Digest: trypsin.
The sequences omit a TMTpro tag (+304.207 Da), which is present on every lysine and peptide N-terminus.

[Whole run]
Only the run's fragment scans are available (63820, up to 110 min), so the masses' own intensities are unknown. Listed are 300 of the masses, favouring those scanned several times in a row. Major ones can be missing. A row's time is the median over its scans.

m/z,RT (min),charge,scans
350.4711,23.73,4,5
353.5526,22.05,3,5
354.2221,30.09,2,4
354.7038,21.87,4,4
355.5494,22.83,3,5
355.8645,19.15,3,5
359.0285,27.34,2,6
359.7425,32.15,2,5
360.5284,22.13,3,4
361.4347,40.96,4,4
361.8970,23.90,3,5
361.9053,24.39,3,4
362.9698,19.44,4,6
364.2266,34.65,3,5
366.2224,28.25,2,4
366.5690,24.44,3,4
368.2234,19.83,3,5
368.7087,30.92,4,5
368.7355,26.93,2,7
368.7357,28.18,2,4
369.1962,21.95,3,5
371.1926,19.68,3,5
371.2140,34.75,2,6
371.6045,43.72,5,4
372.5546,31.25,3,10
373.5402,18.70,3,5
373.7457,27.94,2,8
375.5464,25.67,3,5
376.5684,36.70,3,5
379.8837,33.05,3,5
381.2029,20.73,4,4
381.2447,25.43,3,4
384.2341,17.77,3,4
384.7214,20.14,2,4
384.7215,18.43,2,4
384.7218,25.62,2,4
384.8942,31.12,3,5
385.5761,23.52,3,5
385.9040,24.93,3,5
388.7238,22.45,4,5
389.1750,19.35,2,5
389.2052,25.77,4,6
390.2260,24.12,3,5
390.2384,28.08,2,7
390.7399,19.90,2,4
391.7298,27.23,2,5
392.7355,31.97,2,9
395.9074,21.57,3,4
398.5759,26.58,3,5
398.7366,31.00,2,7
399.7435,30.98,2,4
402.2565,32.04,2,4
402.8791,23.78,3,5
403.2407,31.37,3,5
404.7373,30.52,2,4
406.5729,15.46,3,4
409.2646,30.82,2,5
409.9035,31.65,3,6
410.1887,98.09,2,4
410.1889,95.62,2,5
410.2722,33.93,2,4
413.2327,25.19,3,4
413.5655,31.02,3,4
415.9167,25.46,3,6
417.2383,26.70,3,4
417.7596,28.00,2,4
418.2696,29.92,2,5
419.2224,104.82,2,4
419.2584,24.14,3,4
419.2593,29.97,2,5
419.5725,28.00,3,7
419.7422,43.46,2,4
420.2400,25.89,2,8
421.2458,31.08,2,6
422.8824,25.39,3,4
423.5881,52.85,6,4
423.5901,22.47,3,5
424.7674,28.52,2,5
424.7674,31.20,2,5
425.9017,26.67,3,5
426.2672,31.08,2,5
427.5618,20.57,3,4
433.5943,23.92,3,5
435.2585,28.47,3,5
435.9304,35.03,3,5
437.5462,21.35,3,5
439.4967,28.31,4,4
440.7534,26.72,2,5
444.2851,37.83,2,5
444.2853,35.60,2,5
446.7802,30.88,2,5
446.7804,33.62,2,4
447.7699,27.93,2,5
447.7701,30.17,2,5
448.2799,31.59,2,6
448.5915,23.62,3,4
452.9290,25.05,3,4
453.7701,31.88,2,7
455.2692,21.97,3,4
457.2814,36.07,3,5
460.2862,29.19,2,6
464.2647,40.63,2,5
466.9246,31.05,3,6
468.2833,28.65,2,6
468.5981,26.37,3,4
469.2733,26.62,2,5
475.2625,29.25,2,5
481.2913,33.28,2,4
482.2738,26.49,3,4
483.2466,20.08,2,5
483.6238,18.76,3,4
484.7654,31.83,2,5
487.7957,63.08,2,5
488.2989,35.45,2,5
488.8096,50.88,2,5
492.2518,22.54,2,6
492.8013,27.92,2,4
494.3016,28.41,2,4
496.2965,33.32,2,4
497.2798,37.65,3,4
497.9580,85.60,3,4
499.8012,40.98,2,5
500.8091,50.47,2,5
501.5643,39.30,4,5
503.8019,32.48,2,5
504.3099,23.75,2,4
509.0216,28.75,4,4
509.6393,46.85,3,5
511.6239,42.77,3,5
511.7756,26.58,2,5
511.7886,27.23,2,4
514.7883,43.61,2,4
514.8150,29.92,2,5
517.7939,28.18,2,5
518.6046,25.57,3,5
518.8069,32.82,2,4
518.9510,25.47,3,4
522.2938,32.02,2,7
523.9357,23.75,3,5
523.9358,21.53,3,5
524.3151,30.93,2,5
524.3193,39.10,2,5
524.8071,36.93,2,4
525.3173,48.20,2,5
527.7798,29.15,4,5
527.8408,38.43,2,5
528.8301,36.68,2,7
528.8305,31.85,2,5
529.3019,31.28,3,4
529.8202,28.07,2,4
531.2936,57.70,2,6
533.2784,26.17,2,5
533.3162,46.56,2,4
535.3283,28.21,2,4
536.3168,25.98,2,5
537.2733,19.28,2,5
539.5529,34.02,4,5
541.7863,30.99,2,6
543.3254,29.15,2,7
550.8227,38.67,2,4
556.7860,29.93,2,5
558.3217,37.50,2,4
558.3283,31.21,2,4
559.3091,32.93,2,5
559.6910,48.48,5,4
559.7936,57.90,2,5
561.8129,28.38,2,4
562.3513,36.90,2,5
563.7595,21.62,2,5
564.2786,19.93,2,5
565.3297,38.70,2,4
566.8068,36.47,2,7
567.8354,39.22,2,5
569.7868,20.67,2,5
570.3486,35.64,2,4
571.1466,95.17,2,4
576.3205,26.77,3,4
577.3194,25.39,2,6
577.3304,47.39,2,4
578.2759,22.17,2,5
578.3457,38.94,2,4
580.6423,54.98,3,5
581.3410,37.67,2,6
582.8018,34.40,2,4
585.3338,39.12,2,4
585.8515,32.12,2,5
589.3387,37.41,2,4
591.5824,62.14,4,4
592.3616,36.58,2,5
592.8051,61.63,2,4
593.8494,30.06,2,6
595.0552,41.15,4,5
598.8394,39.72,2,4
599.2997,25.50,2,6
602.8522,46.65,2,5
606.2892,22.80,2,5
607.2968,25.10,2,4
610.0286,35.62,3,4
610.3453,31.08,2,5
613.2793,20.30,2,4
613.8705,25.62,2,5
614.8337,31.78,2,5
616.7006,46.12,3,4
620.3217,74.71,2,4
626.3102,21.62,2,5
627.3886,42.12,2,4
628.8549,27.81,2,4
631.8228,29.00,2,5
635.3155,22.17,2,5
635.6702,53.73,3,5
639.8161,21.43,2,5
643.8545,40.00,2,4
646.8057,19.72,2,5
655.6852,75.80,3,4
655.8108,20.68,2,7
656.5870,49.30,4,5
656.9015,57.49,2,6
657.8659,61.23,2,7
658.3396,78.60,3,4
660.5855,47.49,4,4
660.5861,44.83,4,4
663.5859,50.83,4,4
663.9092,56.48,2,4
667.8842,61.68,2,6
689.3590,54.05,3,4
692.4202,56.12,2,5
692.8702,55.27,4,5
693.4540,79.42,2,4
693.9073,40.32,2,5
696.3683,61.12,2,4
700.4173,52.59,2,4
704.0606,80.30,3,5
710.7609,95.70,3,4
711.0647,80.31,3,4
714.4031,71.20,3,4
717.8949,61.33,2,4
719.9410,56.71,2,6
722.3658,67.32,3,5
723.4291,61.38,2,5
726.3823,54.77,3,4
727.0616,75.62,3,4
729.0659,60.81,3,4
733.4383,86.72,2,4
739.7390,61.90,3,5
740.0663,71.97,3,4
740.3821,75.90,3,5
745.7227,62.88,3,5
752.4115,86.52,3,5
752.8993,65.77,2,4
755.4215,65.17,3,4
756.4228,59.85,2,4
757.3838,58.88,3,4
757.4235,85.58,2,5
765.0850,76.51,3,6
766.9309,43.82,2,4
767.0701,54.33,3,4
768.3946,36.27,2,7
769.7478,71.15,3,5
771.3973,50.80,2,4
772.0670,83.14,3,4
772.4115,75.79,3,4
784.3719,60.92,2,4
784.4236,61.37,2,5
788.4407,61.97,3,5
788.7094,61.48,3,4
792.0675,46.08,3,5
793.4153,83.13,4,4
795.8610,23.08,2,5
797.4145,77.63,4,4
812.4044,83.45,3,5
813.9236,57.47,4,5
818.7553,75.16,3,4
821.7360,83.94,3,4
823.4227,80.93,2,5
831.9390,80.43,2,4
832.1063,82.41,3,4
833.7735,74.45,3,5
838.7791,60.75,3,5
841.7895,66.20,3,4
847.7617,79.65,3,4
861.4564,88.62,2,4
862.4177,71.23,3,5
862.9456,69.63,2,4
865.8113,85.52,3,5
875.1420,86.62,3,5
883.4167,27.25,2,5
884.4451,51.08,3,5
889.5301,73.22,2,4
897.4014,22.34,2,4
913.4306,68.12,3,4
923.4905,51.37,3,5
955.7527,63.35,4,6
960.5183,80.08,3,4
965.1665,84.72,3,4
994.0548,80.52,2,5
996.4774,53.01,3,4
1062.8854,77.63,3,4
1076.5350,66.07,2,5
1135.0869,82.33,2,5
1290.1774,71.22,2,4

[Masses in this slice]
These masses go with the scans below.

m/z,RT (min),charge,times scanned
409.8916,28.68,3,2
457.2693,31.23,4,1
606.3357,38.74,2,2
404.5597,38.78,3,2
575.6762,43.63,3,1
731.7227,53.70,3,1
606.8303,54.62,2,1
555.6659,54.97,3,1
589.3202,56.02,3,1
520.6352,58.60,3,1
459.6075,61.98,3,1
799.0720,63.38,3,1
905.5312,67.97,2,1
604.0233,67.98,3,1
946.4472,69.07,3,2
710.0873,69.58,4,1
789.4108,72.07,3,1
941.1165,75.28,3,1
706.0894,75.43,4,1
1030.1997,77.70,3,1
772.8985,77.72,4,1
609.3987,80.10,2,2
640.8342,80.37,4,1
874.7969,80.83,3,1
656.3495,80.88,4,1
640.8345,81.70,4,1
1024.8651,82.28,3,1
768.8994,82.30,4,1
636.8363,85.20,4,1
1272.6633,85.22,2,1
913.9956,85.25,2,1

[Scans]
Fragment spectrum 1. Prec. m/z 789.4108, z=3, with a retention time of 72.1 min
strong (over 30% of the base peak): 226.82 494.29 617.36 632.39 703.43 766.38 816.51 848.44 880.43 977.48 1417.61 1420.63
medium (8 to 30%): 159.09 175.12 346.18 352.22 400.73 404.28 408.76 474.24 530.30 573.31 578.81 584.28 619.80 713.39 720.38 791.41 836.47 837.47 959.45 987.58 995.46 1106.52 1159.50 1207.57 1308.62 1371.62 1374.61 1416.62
Possible sequences:
1) VVEAINGATTEEGAFVQGNR	0.99
Fragment ions: 175.12 (y(1) +R), 346.18 (y(3) +GN), 474.24 (y(4) +Q), 573.31 (y(5) +V), 720.38 (y(6) +F), 791.41 (y(7) +A), 848.44 (y(8) +G), 977.48 (y(9) +E), 1106.52 (y(10) +E), 1207.57 (y(11) +T), 1308.62 (y(12) +T), 404.28 (b(1) +V), 632.39 (b(3) +VE), 703.43 (b(4) +A), 816.51 (b(5) +I), 987.58 (b(7) +NG)

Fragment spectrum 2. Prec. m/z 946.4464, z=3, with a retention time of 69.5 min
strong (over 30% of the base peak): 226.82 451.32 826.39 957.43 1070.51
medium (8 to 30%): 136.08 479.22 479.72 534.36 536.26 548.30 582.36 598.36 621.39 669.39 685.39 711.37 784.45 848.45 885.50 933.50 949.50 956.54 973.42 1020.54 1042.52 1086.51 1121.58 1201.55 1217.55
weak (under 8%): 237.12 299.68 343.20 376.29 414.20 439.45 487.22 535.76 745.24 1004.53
Possible sequences:
1) NEYDMLMSNDGAATATYSM(ox)K	0.99
Fragment ions: 451.32 (y(1) +K), 598.36 (y(2) +M(ox)), 299.68 (y(2)++), 685.39 (y(3) +S), 343.20 (y(3)++), 848.45 (y(4) +Y), 949.50 (y(5) +T), 1020.54 (y(6) +A), 1121.58 (y(7) +T), 548.30 (b(2) +NE), 711.37 (b(3) +Y), 826.39 (b(4) +D), 957.43 (b(5) +M), 1070.51 (b(6) +L), 1201.55 (b(7) +M), 534.36 (y(2)-CH4SO), 621.39 (y(3)-CH4SO), 784.45 (y(4)-CH4SO), 885.50 (y(5)-CH4SO), 956.54 (y(6)-CH4SO), 1042.52 (a(6)), 136.08 (imm Y)

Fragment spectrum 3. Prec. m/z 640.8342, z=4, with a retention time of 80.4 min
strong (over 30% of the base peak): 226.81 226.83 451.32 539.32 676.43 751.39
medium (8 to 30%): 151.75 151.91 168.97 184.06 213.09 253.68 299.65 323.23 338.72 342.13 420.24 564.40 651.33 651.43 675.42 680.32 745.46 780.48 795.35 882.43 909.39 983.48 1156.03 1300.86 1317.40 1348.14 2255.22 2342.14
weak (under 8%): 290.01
Possible sequences:
1) FSPDMTPEDPIVM(ox)ESIK	0.99
Fragment ions: 451.32 (y(1) +K), 564.40 (y(2) +I), 651.43 (y(3) +S), 780.48 (y(4) +E), 539.32 (b(2) +FS), 751.39 (b(4) +PD), 882.43 (b(5) +M), 983.48 (b(6) +T), 342.13 (internal PED), 651.33 (internal PEDPIV)

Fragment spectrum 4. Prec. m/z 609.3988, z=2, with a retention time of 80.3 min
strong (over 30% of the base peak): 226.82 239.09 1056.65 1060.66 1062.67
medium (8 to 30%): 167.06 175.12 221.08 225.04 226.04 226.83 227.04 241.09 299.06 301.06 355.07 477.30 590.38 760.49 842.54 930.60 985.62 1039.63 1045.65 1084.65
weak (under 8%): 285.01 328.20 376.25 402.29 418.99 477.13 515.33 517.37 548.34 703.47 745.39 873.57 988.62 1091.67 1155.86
Possible sequences:
1) ATLLGLGLR	0.99
Fragment ions: 175.12 (y(1) +R), 515.33 (y(5)), 842.54 (y(8) +TLL), 376.25 (b(1) +A), 477.30 (b(2) +T), 590.38 (b(3) +L), 703.47 (b(4) +L), 760.49 (b(5) +G), 873.57 (b(6) +L), 930.60 (b(7) +G), 328.20 (y(3)-NH3)

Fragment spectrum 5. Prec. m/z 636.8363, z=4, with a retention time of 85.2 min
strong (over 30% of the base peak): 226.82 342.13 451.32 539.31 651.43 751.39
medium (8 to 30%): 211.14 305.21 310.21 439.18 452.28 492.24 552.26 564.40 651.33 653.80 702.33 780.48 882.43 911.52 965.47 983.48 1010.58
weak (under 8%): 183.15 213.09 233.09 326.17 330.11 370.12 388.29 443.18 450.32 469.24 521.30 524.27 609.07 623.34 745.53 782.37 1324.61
Against scan 3, the neutral mass is about 15.99 Da lighter. Recurring here: that scan's b(2), b(4), b(5), b(6), y(1), y(2), y(3) and y(4).
Possible sequences:
1) FSPDMTPEDPIVMESIK	0.99
Fragment ions: 451.32 (y(1) +K), 564.40 (y(2) +I), 651.43 (y(3) +S), 780.48 (y(4) +E), 911.52 (y(5) +M), 1010.58 (y(6) +V), 452.28 (b(1) +F), 539.31 (b(2) +S), 751.39 (b(4) +PD), 882.43 (b(5) +M), 983.48 (b(6) +T), 1324.61 (b(9) +PED), 521.30 (b(2)-H2O), 965.47 (b(6)-H2O), 183.15 (internal PI-CO), 211.14 (internal PI), 213.09 (internal PD), 233.09 (internal MT), 310.21 (internal PIV), 326.17 (internal DPI), 342.13 (internal PED), 439.18 (internal PEDP), 443.18 (internal TPED), 552.26 (internal PEDPI), 651.33 (internal PEDPIV), 305.21 (intact tag)

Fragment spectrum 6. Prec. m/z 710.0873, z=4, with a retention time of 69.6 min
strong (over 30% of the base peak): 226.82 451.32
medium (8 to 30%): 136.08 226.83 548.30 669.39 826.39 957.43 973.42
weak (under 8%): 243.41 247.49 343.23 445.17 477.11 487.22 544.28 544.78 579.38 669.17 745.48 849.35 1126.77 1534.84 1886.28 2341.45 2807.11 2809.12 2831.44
Same neutral mass as scan 2, in a different charge state and at about the same time. A modification may sit on another residue here, which would move the fragments between the two sites. The peaks in common include that scan's b(2), b(4) and y(1).
Possible sequences:
1) NEYDM(ox)LMSNDGAATATYSMK	0.80
2) NEYDMLM(ox)SNDGAATATYSMK	0.10
The site of the modification is ambiguous.
Fragment ions for the first candidate: 451.32 (y(1) +K), 669.39 (y(3) +SM), 548.30 (b(2) +NE), 826.39 (b(4) +YD), 973.42 (b(5) +M(ox)), 544.78 (y(7)-NH3++), 136.08 (imm Y)

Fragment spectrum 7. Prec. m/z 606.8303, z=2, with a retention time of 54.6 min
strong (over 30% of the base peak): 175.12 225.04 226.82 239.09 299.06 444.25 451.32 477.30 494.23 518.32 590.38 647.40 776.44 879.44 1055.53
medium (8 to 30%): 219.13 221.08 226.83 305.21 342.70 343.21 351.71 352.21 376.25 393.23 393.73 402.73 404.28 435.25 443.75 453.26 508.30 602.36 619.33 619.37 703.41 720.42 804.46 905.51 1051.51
Possible sequences:
1) LTAEGFDR	0.60
Fragment ions: 175.12 (y(1) +R), 494.23 (y(4) +GFD), 590.38 (b(3) +LTA), 776.44 (b(5) +EG), 905.51 (b(6)-H2O), 305.21 (intact tag)

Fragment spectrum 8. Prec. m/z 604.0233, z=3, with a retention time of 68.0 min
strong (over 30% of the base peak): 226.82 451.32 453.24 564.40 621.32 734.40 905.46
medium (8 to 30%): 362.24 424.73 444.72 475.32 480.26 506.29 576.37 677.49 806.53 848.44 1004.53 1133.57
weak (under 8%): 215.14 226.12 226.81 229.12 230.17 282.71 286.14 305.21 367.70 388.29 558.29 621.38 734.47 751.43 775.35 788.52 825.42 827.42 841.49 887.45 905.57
Possible sequences:
1) GSGDLNGVEIIK	0.99
Fragment ions: 451.32 (y(1) +K), 564.40 (y(2) +I), 282.71 (y(2)++), 677.49 (y(3) +I), 806.53 (y(4) +E), 362.24 (b(1) +G), 506.29 (b(3) +SG), 621.32 (b(4) +D), 734.40 (b(5) +L), 848.44 (b(6) +N), 905.46 (b(7) +G), 1004.53 (b(8) +V), 1133.57 (b(9) +E), 788.52 (y(4)-H2O), 887.45 (b(7)-H2O), 229.12 (internal DL), 286.14 (internal GDL), 305.21 (intact tag)

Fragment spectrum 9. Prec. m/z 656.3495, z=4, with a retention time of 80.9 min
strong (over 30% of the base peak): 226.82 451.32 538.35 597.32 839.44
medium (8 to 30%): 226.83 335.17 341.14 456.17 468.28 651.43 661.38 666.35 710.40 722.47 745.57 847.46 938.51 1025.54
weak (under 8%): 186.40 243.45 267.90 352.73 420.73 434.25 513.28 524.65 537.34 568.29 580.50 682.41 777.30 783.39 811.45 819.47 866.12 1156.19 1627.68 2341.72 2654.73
Possible sequences:
1) YELEVSPNEDFSSVALSK	0.99
Fragment ions: 451.32 (y(1) +K), 538.35 (y(2) +S), 651.43 (y(3) +L), 722.47 (y(4) +A), 468.28 (b(1) +Y), 597.32 (b(2) +E), 710.40 (b(3) +L), 839.44 (b(4) +E), 938.51 (b(5) +V), 1025.54 (b(6) +S), 352.73 (y(4)-H2O++), 682.41 (a(3)), 811.45 (a(4)), 341.14 (internal PNE), 456.17 (internal PNED)

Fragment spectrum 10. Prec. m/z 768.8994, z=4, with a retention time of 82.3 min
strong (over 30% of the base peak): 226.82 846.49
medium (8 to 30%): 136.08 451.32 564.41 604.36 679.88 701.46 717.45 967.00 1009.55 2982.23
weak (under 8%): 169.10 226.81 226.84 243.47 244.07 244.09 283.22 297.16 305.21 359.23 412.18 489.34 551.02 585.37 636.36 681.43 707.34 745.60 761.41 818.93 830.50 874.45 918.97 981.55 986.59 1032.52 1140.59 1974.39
Possible sequences:
1) ALDIEYMPAQDYSGLDGVEHIK	0.99
Fragment ions: 451.32 (y(1) +K), 564.41 (y(2) +I), 701.46 (y(3) +H), 830.50 (y(4) +E), 986.59 (y(6) +GV), 636.36 (y(9)++ +GLD), 679.88 (y(10)++ +S), 761.41 (y(11)++ +Y), 818.93 (y(12)++ +D), 967.00 (y(15)++ +PAQ), 1032.52 (y(16)++ +M), 489.34 (b(2) +AL), 604.36 (b(3) +D), 717.45 (b(4) +I), 846.49 (b(5) +E), 1009.55 (b(6) +Y), 1140.59 (b(7) +M), 874.45 (y(13)-NH3++), 169.10 (internal PA), 244.09 (internal QD), 297.16 (internal PAQ), 412.18 (internal PAQD), 136.08 (imm Y), 305.21 (intact tag)

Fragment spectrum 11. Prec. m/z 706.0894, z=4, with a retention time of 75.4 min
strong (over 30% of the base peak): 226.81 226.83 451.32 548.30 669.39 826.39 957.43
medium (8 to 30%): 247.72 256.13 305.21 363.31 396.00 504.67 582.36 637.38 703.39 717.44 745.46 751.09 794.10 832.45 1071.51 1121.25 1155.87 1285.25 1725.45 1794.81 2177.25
Against scan 2, the neutral mass is about 15.99 Da lighter. Recurring here: scan 2's b(2), b(4), b(5) and y(1). Shifted by that mass: that scan's y(2) to 582.36, y(3) to 669.39, y(4) to 832.45.
Possible sequences:
1) NEYDMLMSNDGAATATYSMK	0.90
Fragment ions: 451.32 (y(1) +K), 582.36 (y(2) +M), 669.39 (y(3) +S), 832.45 (y(4) +Y), 548.30 (b(2) +NE), 826.39 (b(4) +YD), 957.43 (b(5) +M), 305.21 (intact tag)

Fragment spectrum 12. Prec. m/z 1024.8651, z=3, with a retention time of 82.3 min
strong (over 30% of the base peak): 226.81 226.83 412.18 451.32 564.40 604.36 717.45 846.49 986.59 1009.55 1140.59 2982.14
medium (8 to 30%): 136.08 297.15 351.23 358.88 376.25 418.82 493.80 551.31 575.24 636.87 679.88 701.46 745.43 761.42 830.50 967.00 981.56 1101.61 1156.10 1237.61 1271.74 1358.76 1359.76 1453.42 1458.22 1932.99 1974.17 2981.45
Same neutral mass as scan 10, at another charge and at about the same time. Shared peaks include scan 10's y(1), y(2), y(3), y(4), y(6), y(10)++, y(11)++ and y(15)++.
Possible sequences:
1) ALDIEYMPAQDYSGLDGVEHIK	0.99
Fragment ions: 451.32 (y(1) +K), 564.40 (y(2) +I), 701.46 (y(3) +H), 351.23 (y(3)++), 830.50 (y(4) +E), 986.59 (y(6) +GV), 493.80 (y(6)++), 1101.61 (y(7) +D), 551.31 (y(7)++), 1271.74 (y(9) +GL), 1358.76 (y(10) +S), 679.88 (y(10)++), 761.42 (y(11)++ +Y), 1932.99 (y(15)), 967.00 (y(15)++), 376.25 (b(1) +A), 604.36 (b(3) +LD), 717.45 (b(4) +I), 846.49 (b(5) +E), 1009.55 (b(6) +Y), 1140.59 (b(7) +M), 981.56 (a(6)), 297.15 (internal PAQ), 412.18 (internal PAQD), 575.24 (internal PAQDY), 136.08 (imm Y)

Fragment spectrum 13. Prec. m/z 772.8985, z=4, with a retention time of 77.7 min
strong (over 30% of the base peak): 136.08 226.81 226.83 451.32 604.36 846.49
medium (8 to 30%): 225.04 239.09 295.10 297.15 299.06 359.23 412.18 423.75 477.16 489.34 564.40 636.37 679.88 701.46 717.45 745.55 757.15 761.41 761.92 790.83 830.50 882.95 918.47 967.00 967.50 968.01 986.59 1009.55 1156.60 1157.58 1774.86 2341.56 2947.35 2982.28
Against scan 12, the neutral mass is about 15.99 Da heavier. The peaks in common include scan 12's y(1), y(2), y(3), y(4), y(6), y(10)++, y(11)++ and y(15)++. Shifted by that mass: that scan's b(7) to 1156.60.
Possible sequences:
1) ALDIEYM(ox)PAQDYSGLDGVEHIK	0.99
Fragment ions: 451.32 (y(1) +K), 564.40 (y(2) +I), 701.46 (y(3) +H), 830.50 (y(4) +E), 986.59 (y(6) +GV), 636.37 (y(9)++ +GLD), 679.88 (y(10)++ +S), 761.41 (y(11)++ +Y), 882.95 (y(13)++ +QD), 918.47 (y(14)++ +A), 967.00 (y(15)++ +P), 489.34 (b(2) +AL), 604.36 (b(3) +D), 717.45 (b(4) +I), 846.49 (b(5) +E), 1009.55 (b(6) +Y), 1156.60 (b(7) +M(ox)), 297.15 (internal PAQ), 412.18 (internal PAQD), 136.08 (imm Y), 761.92 (y(11)++ M+1), 967.50 (y(15)++ M+1)

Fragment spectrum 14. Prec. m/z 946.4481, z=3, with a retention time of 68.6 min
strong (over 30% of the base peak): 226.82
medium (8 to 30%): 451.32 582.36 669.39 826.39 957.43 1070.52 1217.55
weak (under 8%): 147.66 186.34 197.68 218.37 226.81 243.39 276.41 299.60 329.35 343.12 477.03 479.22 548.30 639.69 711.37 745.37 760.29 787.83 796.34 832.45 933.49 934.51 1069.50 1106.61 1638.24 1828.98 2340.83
Same precursor as scan 2. A modification may sit on another residue here, which would move the fragments between the two sites. Recurring here: that scan's b(2), b(3), b(4), b(5), b(6) and y(1).
Possible sequences:
1) NEYDMLM(ox)SNDGAATATYSMK	0.99
Fragment ions: 451.32 (y(1) +K), 582.36 (y(2) +M), 669.39 (y(3) +S), 832.45 (y(4) +Y), 933.49 (y(5) +T), 548.30 (b(2) +NE), 711.37 (b(3) +Y), 826.39 (b(4) +D), 957.43 (b(5) +M), 1070.52 (b(6) +L), 1217.55 (b(7) +M(ox))

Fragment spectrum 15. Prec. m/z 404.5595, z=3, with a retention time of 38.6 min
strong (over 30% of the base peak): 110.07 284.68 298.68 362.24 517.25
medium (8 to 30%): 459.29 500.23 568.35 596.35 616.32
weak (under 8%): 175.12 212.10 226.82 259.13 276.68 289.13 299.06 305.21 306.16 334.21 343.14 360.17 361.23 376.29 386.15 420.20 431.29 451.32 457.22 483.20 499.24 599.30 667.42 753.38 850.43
Possible sequences:
1) GPHVPNMR	0.99
Fragment ions: 175.12 (y(1) +R), 306.16 (y(2) +M), 420.20 (y(3) +N), 517.25 (y(4) +P), 259.13 (y(4)++), 616.32 (y(5) +V), 753.38 (y(6) +H), 850.43 (y(7) +P), 362.24 (b(1) +G), 459.29 (b(2) +P), 596.35 (b(3) +H), 298.68 (b(3)++), 289.13 (y(2)-NH3), 499.24 (y(4)-H2O), 500.23 (y(4)-NH3), 599.30 (y(5)-NH3), 431.29 (a(2)), 568.35 (a(3)), 212.10 (internal PN), 343.14 (internal PNM), 110.07 (imm H), 305.21 (intact tag)

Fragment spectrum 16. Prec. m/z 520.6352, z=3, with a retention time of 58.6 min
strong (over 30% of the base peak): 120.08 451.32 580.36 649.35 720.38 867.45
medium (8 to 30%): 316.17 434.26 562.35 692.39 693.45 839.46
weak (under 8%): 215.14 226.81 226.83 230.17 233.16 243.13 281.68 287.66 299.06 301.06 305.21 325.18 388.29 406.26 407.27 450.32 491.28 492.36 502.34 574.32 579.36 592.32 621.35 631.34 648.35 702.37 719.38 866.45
Possible sequences:
1) EGTGAFIEK	0.99
Fragment ions: 451.32 (y(1) +K), 580.36 (y(2) +E), 693.45 (y(3) +I), 434.26 (b(1) +E), 491.28 (b(2) +G), 592.32 (b(3) +T), 649.35 (b(4) +G), 720.38 (b(5) +A), 867.45 (b(6) +F), 562.35 (y(2)-H2O), 281.68 (y(2)-H2O++), 574.32 (b(3)-H2O), 631.34 (b(4)-H2O), 702.37 (b(5)-H2O), 406.26 (a(1)), 621.35 (a(4)), 692.39 (a(5)), 839.46 (a(6)), 215.14 (internal IE-CO), 243.13 (internal IE), 120.08 (imm F), 305.21 (intact tag)

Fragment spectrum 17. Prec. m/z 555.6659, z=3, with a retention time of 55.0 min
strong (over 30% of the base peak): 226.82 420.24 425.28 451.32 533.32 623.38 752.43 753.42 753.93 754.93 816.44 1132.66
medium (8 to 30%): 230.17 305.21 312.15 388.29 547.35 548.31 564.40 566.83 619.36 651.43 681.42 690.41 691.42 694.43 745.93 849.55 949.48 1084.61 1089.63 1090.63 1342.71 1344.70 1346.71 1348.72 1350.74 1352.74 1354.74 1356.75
Possible sequences:
1) DLPADLKER	0.99
Fragment ions: 849.55 (y(4)), 425.28 (y(4)++), 1132.66 (y(7) +PAD), 566.83 (y(7)++), 623.38 (y(8)++ +L), 420.24 (b(1) +D), 533.32 (b(2) +L), 816.44 (b(5) +PAD), 681.42 (b(7)++ +LK), 305.21 (intact tag)

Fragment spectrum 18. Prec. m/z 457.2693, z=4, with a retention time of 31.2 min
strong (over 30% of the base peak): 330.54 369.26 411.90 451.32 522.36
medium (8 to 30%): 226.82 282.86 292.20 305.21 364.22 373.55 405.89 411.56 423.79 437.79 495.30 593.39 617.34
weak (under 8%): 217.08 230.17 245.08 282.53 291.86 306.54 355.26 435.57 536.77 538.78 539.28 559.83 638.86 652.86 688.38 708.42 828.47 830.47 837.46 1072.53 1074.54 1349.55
Possible sequences:
1) KHDEDAAK	0.99
Fragment ions: 451.32 (y(1) +K), 522.36 (y(2) +A), 593.39 (y(3) +A), 708.42 (y(4) +D), 837.46 (y(5) +E), 369.26 (b(1)++ +K), 437.79 (b(2)++ +H), 292.20 (b(2)+++), 495.30 (b(3)++ +D), 330.54 (b(3)+++), 559.83 (b(4)++ +E), 373.55 (b(4)+++), 617.34 (b(5)++ +D), 411.90 (b(5)+++), 652.86 (b(6)++ +A), 435.57 (b(6)+++), 688.38 (b(7)++ +A), 217.08 (internal DE-CO), 245.08 (internal DE), 305.21 (intact tag)

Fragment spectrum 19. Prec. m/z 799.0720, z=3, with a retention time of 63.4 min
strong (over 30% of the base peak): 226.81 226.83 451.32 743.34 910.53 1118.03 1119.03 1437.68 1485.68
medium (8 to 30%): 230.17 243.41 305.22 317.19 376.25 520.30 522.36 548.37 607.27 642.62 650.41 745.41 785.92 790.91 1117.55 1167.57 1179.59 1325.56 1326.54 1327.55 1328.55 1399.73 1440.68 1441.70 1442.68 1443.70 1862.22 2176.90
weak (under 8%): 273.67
Possible sequences:
1) AAMERDNFMDPYQAK	0.90
Fragment ions: 451.32 (y(1) +K), 522.36 (y(2) +A), 650.41 (y(3) +Q), 910.53 (y(5) +PY), 376.25 (b(1) +A), 1485.68 (b(10)), 743.34 (b(10)++), 317.19 (y(3)-NH3++), 305.22 (intact tag)

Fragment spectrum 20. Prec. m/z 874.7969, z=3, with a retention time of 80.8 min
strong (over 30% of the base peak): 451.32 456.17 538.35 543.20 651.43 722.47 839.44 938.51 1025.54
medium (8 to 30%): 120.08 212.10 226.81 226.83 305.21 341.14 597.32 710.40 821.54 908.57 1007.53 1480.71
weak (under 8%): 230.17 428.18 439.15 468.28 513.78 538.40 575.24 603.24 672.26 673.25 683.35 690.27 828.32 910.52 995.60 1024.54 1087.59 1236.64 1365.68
Same neutral mass as scan 9, at another charge and at about the same time. The peaks in common include scan 9's b(3), b(4), b(5), b(6), y(1), y(2), y(3) and y(4).
Possible sequences:
1) YELEVSPNEDFSSVALSK	0.99
Fragment ions: 451.32 (y(1) +K), 538.35 (y(2) +S), 651.43 (y(3) +L), 722.47 (y(4) +A), 821.54 (y(5) +V), 908.57 (y(6) +S), 995.60 (y(7) +S), 468.28 (b(1) +Y), 597.32 (b(2) +E), 710.40 (b(3) +L), 839.44 (b(4) +E), 938.51 (b(5) +V), 1025.54 (b(6) +S), 1236.64 (b(8) +PN), 1365.68 (b(9) +E), 1480.71 (b(10) +D), 1007.53 (b(6)-H2O), 910.52 (a(5)), 212.10 (internal PN), 341.14 (internal PNE), 428.18 (internal SPNE), 456.17 (internal PNED), 603.24 (internal PNEDF), 690.27 (internal PNEDFS), 120.08 (imm F), 305.21 (intact tag)

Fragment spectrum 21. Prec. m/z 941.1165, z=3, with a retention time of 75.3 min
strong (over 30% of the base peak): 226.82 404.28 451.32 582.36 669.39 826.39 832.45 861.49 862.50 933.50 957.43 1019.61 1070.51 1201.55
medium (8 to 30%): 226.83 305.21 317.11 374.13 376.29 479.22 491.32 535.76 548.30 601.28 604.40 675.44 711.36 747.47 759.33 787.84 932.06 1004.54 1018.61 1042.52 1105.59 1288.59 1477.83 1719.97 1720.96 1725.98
The same neutral mass as scan 11, at another charge and at about the same time. The peaks in common include scan 11's b(2), b(4), b(5), y(1), y(2), y(3) and y(4).
Possible sequences:
1) NEYDMLMSNDGAATATYSMK	0.99
Fragment ions: 451.32 (y(1) +K), 582.36 (y(2) +M), 669.39 (y(3) +S), 832.45 (y(4) +Y), 933.50 (y(5) +T), 1004.54 (y(6) +A), 1105.59 (y(7) +T), 548.30 (b(2) +NE), 711.36 (b(3) +Y), 826.39 (b(4) +D), 957.43 (b(5) +M), 1070.51 (b(6) +L), 1201.55 (b(7) +M), 1288.59 (b(8) +S), 1042.52 (a(6)), 317.11 (internal SND), 374.13 (internal SNDG), 305.21 (intact tag)
Probable co-eluting peptide: VSLAADPVEEIK, charge 2, m/z 940.05; its peaks: 491.32 (b(2)), 604.40 (b(3)), 675.44 (b(4)), 861.49 (b(6)), 1018.61 (y(6))

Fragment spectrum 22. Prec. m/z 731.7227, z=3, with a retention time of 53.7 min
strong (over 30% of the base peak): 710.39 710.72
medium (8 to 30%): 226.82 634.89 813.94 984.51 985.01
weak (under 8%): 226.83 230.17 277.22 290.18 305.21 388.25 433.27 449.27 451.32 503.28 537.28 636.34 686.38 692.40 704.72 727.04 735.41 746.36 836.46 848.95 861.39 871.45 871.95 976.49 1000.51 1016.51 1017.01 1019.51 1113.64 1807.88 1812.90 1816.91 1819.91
Possible sequences:
1) M(ox)DGADDKTVVGASFR	0.99
Fragment ions: 537.28 (y(5)), 636.34 (y(6) +V), 735.41 (y(7) +V), 836.46 (y(8) +T), 634.89 (y(9)++ +K), 692.40 (y(10)++ +D), 813.94 (y(13)++ +GAD), 871.45 (y(14)++ +D), 503.28 (b(2)-CH4SO), 746.36 (b(5)-CH4SO), 861.39 (b(6)-CH4SO), 710.39 (parent-CH4SO+++), 305.21 (intact tag), 710.72 (parent-CH4SO+++ M+1)

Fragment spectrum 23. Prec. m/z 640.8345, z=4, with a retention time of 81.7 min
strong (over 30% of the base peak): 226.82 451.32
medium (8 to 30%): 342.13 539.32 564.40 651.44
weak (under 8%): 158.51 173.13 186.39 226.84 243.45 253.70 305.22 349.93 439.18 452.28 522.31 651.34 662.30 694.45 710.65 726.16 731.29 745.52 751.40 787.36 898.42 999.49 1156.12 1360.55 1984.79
The same precursor as scan 3. A modification may sit on another residue here, which would move the fragments between the two sites. The peaks in common include scan 3's b(2), b(4), y(1), y(2) and y(3).
Possible sequences:
1) FSPDM(ox)TPEDPIVMESIK	0.90
2) FSPDMTPEDPIVM(ox)ESIK	0.05
The site of the modification is ambiguous.
Fragment ions for the first candidate: 451.32 (y(1) +K), 564.40 (y(2) +I), 651.44 (y(3) +S), 452.28 (b(1) +F), 539.32 (b(2) +S), 751.40 (b(4) +PD), 898.42 (b(5) +M(ox)), 999.49 (b(6) +T), 342.13 (internal PED), 439.18 (internal PEDP), 651.34 (internal PEDPIV), 305.22 (intact tag)

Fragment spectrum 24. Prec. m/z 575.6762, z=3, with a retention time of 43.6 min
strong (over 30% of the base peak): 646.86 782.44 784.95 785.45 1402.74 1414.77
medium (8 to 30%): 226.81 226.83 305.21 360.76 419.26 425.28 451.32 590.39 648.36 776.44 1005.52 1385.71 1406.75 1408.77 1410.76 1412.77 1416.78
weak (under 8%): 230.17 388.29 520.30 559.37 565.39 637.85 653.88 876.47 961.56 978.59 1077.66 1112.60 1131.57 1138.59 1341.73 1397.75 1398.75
Possible sequences:
1) NTQVEEIRK	0.99
Fragment ions: 451.32 (y(1) +K), 360.76 (y(3)++ +IR), 425.28 (y(4)++ +E), 978.59 (y(5) +E), 1077.66 (y(6) +V), 653.88 (y(8)++ +TQ), 419.26 (b(1) +N), 520.30 (b(2) +T), 648.36 (b(3) +Q), 876.47 (b(5) +VE), 1005.52 (b(6) +E), 637.85 (b(8)++ +IR), 590.39 (y(2)-NH3), 961.56 (y(5)-NH3), 305.21 (intact tag)

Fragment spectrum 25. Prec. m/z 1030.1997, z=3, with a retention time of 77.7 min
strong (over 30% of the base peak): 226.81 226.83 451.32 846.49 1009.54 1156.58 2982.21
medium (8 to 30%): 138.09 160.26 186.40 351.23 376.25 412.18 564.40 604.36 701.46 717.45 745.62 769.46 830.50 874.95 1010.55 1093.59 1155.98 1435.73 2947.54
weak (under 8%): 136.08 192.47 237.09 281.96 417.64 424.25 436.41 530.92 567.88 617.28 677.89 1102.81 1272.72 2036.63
The same neutral mass as scan 13, in a different charge state and at about the same time. The peaks in common include that scan's b(4), b(5), b(6), b(7), y(1), y(2), y(3) and y(4).
Possible sequences:
1) ALDIEYM(ox)PAQDYSGLDGVEHIK	0.90
Fragment ions: 451.32 (y(1) +K), 564.40 (y(2) +I), 701.46 (y(3) +H), 351.23 (y(3)++), 830.50 (y(4) +E), 376.25 (b(1) +A), 604.36 (b(3) +LD), 717.45 (b(4) +I), 846.49 (b(5) +E), 1009.54 (b(6) +Y), 1156.58 (b(7) +M(ox)), 412.18 (internal PAQD), 136.08 (imm Y)

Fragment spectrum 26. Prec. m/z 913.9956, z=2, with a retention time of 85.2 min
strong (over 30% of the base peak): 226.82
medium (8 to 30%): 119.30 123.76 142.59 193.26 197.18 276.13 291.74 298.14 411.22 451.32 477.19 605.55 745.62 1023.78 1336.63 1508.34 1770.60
Possible sequences: no confident match

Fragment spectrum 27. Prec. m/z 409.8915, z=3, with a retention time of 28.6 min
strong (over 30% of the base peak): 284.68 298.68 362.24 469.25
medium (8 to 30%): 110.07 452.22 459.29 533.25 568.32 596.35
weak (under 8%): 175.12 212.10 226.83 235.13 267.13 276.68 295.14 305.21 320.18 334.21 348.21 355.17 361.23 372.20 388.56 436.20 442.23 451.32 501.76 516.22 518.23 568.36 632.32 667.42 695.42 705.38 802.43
Compared with scan 15, this peptide measures about 16.00 Da heavier. Shared peaks include that scan's b(1), b(2), b(3), b(3)++ and y(1). Moved by the same mass, divided by the ion's charge: that scan's y(3) to 436.20, y(4) to 533.25, y(4)++ to 267.13, y(5) to 632.32.
Possible sequences:
1) GPHVPNM(ox)R	0.99
Fragment ions: 175.12 (y(1) +R), 436.20 (y(3) +NM(ox)), 533.25 (y(4) +P), 267.13 (y(4)++), 632.32 (y(5) +V), 362.24 (b(1) +G), 459.29 (b(2) +P), 596.35 (b(3) +H), 298.68 (b(3)++), 695.42 (b(4) +V), 348.21 (b(4)++), 372.20 (y(3)-CH4SO), 469.25 (y(4)-CH4SO), 516.22 (y(4)-NH3), 235.13 (y(4)-CH4SO++), 568.32 (y(5)-CH4SO), 705.38 (y(6)-CH4SO), 802.43 (y(7)-CH4SO), 667.42 (a(4)), 388.56 (parent-CH4SO+++), 212.10 (internal PN), 110.07 (imm H), 305.21 (intact tag)

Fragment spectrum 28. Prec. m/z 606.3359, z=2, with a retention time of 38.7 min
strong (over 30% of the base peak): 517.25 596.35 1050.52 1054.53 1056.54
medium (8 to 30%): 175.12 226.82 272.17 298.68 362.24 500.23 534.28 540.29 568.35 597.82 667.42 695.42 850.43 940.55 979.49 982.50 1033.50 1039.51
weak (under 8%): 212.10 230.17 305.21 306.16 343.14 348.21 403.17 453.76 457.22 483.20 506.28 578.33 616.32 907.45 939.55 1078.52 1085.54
The same neutral mass as scan 15, at another charge and at about the same time. Shared peaks include scan 15's b(1), b(3), y(1), y(2), y(4), y(5) and y(7).
Possible sequences:
1) GPHVPNMR	0.98
Fragment ions: 175.12 (y(1) +R), 306.16 (y(2) +M), 517.25 (y(4) +PN), 616.32 (y(5) +V), 850.43 (y(7) +PH), 362.24 (b(1) +G), 596.35 (b(3) +PH), 695.42 (b(4) +V), 348.21 (b(4)++), 453.76 (b(6)++ +PN), 403.17 (y(3)-NH3), 500.23 (y(4)-NH3), 578.33 (b(3)-H2O), 568.35 (a(3)), 667.42 (a(4)), 597.82 (parent-NH3++), 343.14 (internal PNM), 305.21 (intact tag)

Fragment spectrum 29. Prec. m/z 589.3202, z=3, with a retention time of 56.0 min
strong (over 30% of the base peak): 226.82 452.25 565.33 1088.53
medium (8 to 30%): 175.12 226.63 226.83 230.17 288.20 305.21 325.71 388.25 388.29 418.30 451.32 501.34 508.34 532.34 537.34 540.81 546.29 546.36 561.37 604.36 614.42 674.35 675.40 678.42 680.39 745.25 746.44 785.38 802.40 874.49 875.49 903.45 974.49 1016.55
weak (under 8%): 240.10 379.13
Possible sequences:
1) M(ox)LINATQQEELR	0.99
Fragment ions: 175.12 (y(1) +R), 288.20 (y(2) +L), 546.29 (y(4) +EE), 674.35 (y(5) +Q), 802.40 (y(6) +Q), 903.45 (y(7) +T), 974.49 (y(8) +A), 1088.53 (y(9) +N), 452.25 (b(1) +M(ox)), 565.33 (b(2) +L), 678.42 (b(3) +I), 785.38 (y(6)-NH3), 501.34 (b(2)-CH4SO), 614.42 (b(3)-CH4SO), 537.34 (a(2)), 305.21 (intact tag)

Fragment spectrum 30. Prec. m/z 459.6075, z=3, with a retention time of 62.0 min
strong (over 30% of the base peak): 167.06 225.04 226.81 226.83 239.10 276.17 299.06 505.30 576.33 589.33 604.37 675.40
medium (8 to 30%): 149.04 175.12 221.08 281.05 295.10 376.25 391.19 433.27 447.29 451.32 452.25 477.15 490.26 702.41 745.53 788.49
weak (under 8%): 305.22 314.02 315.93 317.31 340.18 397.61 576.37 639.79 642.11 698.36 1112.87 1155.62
Possible sequences:
1) AAEVLVVDTR	0.99
Fragment ions: 175.12 (y(1) +R), 276.17 (y(2) +T), 391.19 (y(3) +D), 490.26 (y(4) +V), 589.33 (y(5) +V), 702.41 (y(6) +L), 376.25 (b(1) +A), 447.29 (b(2) +A), 576.33 (b(3) +E), 675.40 (b(4) +V), 788.49 (b(5) +L), 305.22 (intact tag)

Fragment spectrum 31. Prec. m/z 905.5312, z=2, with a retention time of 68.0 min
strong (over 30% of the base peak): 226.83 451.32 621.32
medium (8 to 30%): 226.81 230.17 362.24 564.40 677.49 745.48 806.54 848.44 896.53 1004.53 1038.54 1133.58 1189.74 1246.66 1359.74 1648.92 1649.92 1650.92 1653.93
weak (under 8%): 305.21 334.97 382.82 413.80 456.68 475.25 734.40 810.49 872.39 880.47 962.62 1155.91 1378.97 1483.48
The same neutral mass as scan 8, in a different charge state and at about the same time. Shared peaks include that scan's b(5), b(6), b(8), b(9), y(1), y(2), y(3) and y(4).
Possible sequences:
1) GSGDLNGVEIIK	0.99
Fragment ions: 451.32 (y(1) +K), 564.40 (y(2) +I), 677.49 (y(3) +I), 806.54 (y(4) +E), 962.62 (y(6) +GV), 1189.74 (y(8) +LN), 362.24 (b(1) +G), 621.32 (b(4) +SGD), 734.40 (b(5) +L), 848.44 (b(6) +N), 1004.53 (b(8) +GV), 1133.58 (b(9) +E), 1246.66 (b(10) +I), 1359.74 (b(11) +I), 896.53 (parent-H2O++), 305.21 (intact tag)

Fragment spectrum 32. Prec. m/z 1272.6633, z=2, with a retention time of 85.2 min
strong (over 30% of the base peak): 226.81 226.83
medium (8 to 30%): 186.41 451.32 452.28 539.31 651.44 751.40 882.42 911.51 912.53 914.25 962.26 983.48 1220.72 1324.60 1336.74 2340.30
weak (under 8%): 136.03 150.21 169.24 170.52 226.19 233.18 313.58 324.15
Same neutral mass as scan 5, in a different charge state and at about the same time. The peaks in common include that scan's b(2), b(4), b(5), b(6), b(9), y(1), y(3) and y(5).
Possible sequences:
1) FSPDMTPEDPIVMESIK	0.99
Fragment ions: 451.32 (y(1) +K), 651.44 (y(3) +SI), 911.51 (y(5) +ME), 1220.72 (y(8) +PIV), 452.28 (b(1) +F), 539.31 (b(2) +S), 751.40 (b(4) +PD), 882.42 (b(5) +M), 983.48 (b(6) +T), 1324.60 (b(9) +PED)

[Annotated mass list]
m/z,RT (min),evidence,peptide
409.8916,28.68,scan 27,GPHVPNM(ox)R
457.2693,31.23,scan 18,KHDEDAAK
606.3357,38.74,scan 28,GPHVPNMR
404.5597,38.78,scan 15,GPHVPNMR
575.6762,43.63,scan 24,NTQVEEIRK
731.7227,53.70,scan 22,M(ox)DGADDKTVVGASFR
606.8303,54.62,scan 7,LTAEGFDR (uncertain)
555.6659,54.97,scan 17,DLPADLKER
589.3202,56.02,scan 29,M(ox)LINATQQEELR
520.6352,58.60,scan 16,EGTGAFIEK
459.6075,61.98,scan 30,AAEVLVVDTR
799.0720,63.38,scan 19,AAMERDNFMDPYQAK
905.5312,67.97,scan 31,GSGDLNGVEIIK
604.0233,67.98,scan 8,GSGDLNGVEIIK
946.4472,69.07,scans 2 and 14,NEYDMLMSNDGAATATYSM(ox)K
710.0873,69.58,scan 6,NEYDM(ox)LMSNDGAATATYSMK (site uncertain)
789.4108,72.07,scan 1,VVEAINGATTEEGAFVQGNR
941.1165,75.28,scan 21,NEYDMLMSNDGAATATYSMK
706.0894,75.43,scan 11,NEYDMLMSNDGAATATYSMK
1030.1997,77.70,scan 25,ALDIEYM(ox)PAQDYSGLDGVEHIK
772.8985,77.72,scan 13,ALDIEYM(ox)PAQDYSGLDGVEHIK
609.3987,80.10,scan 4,ATLLGLGLR
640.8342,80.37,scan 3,FSPDMTPEDPIVM(ox)ESIK
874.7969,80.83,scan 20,YELEVSPNEDFSSVALSK
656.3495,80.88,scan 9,YELEVSPNEDFSSVALSK
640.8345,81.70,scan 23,FSPDM(ox)TPEDPIVMESIK (site uncertain)
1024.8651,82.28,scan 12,ALDIEYMPAQDYSGLDGVEHIK
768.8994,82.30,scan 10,ALDIEYMPAQDYSGLDGVEHIK
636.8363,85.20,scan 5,FSPDMTPEDPIVMESIK
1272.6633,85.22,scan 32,FSPDMTPEDPIVMESIK
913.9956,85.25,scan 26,unknown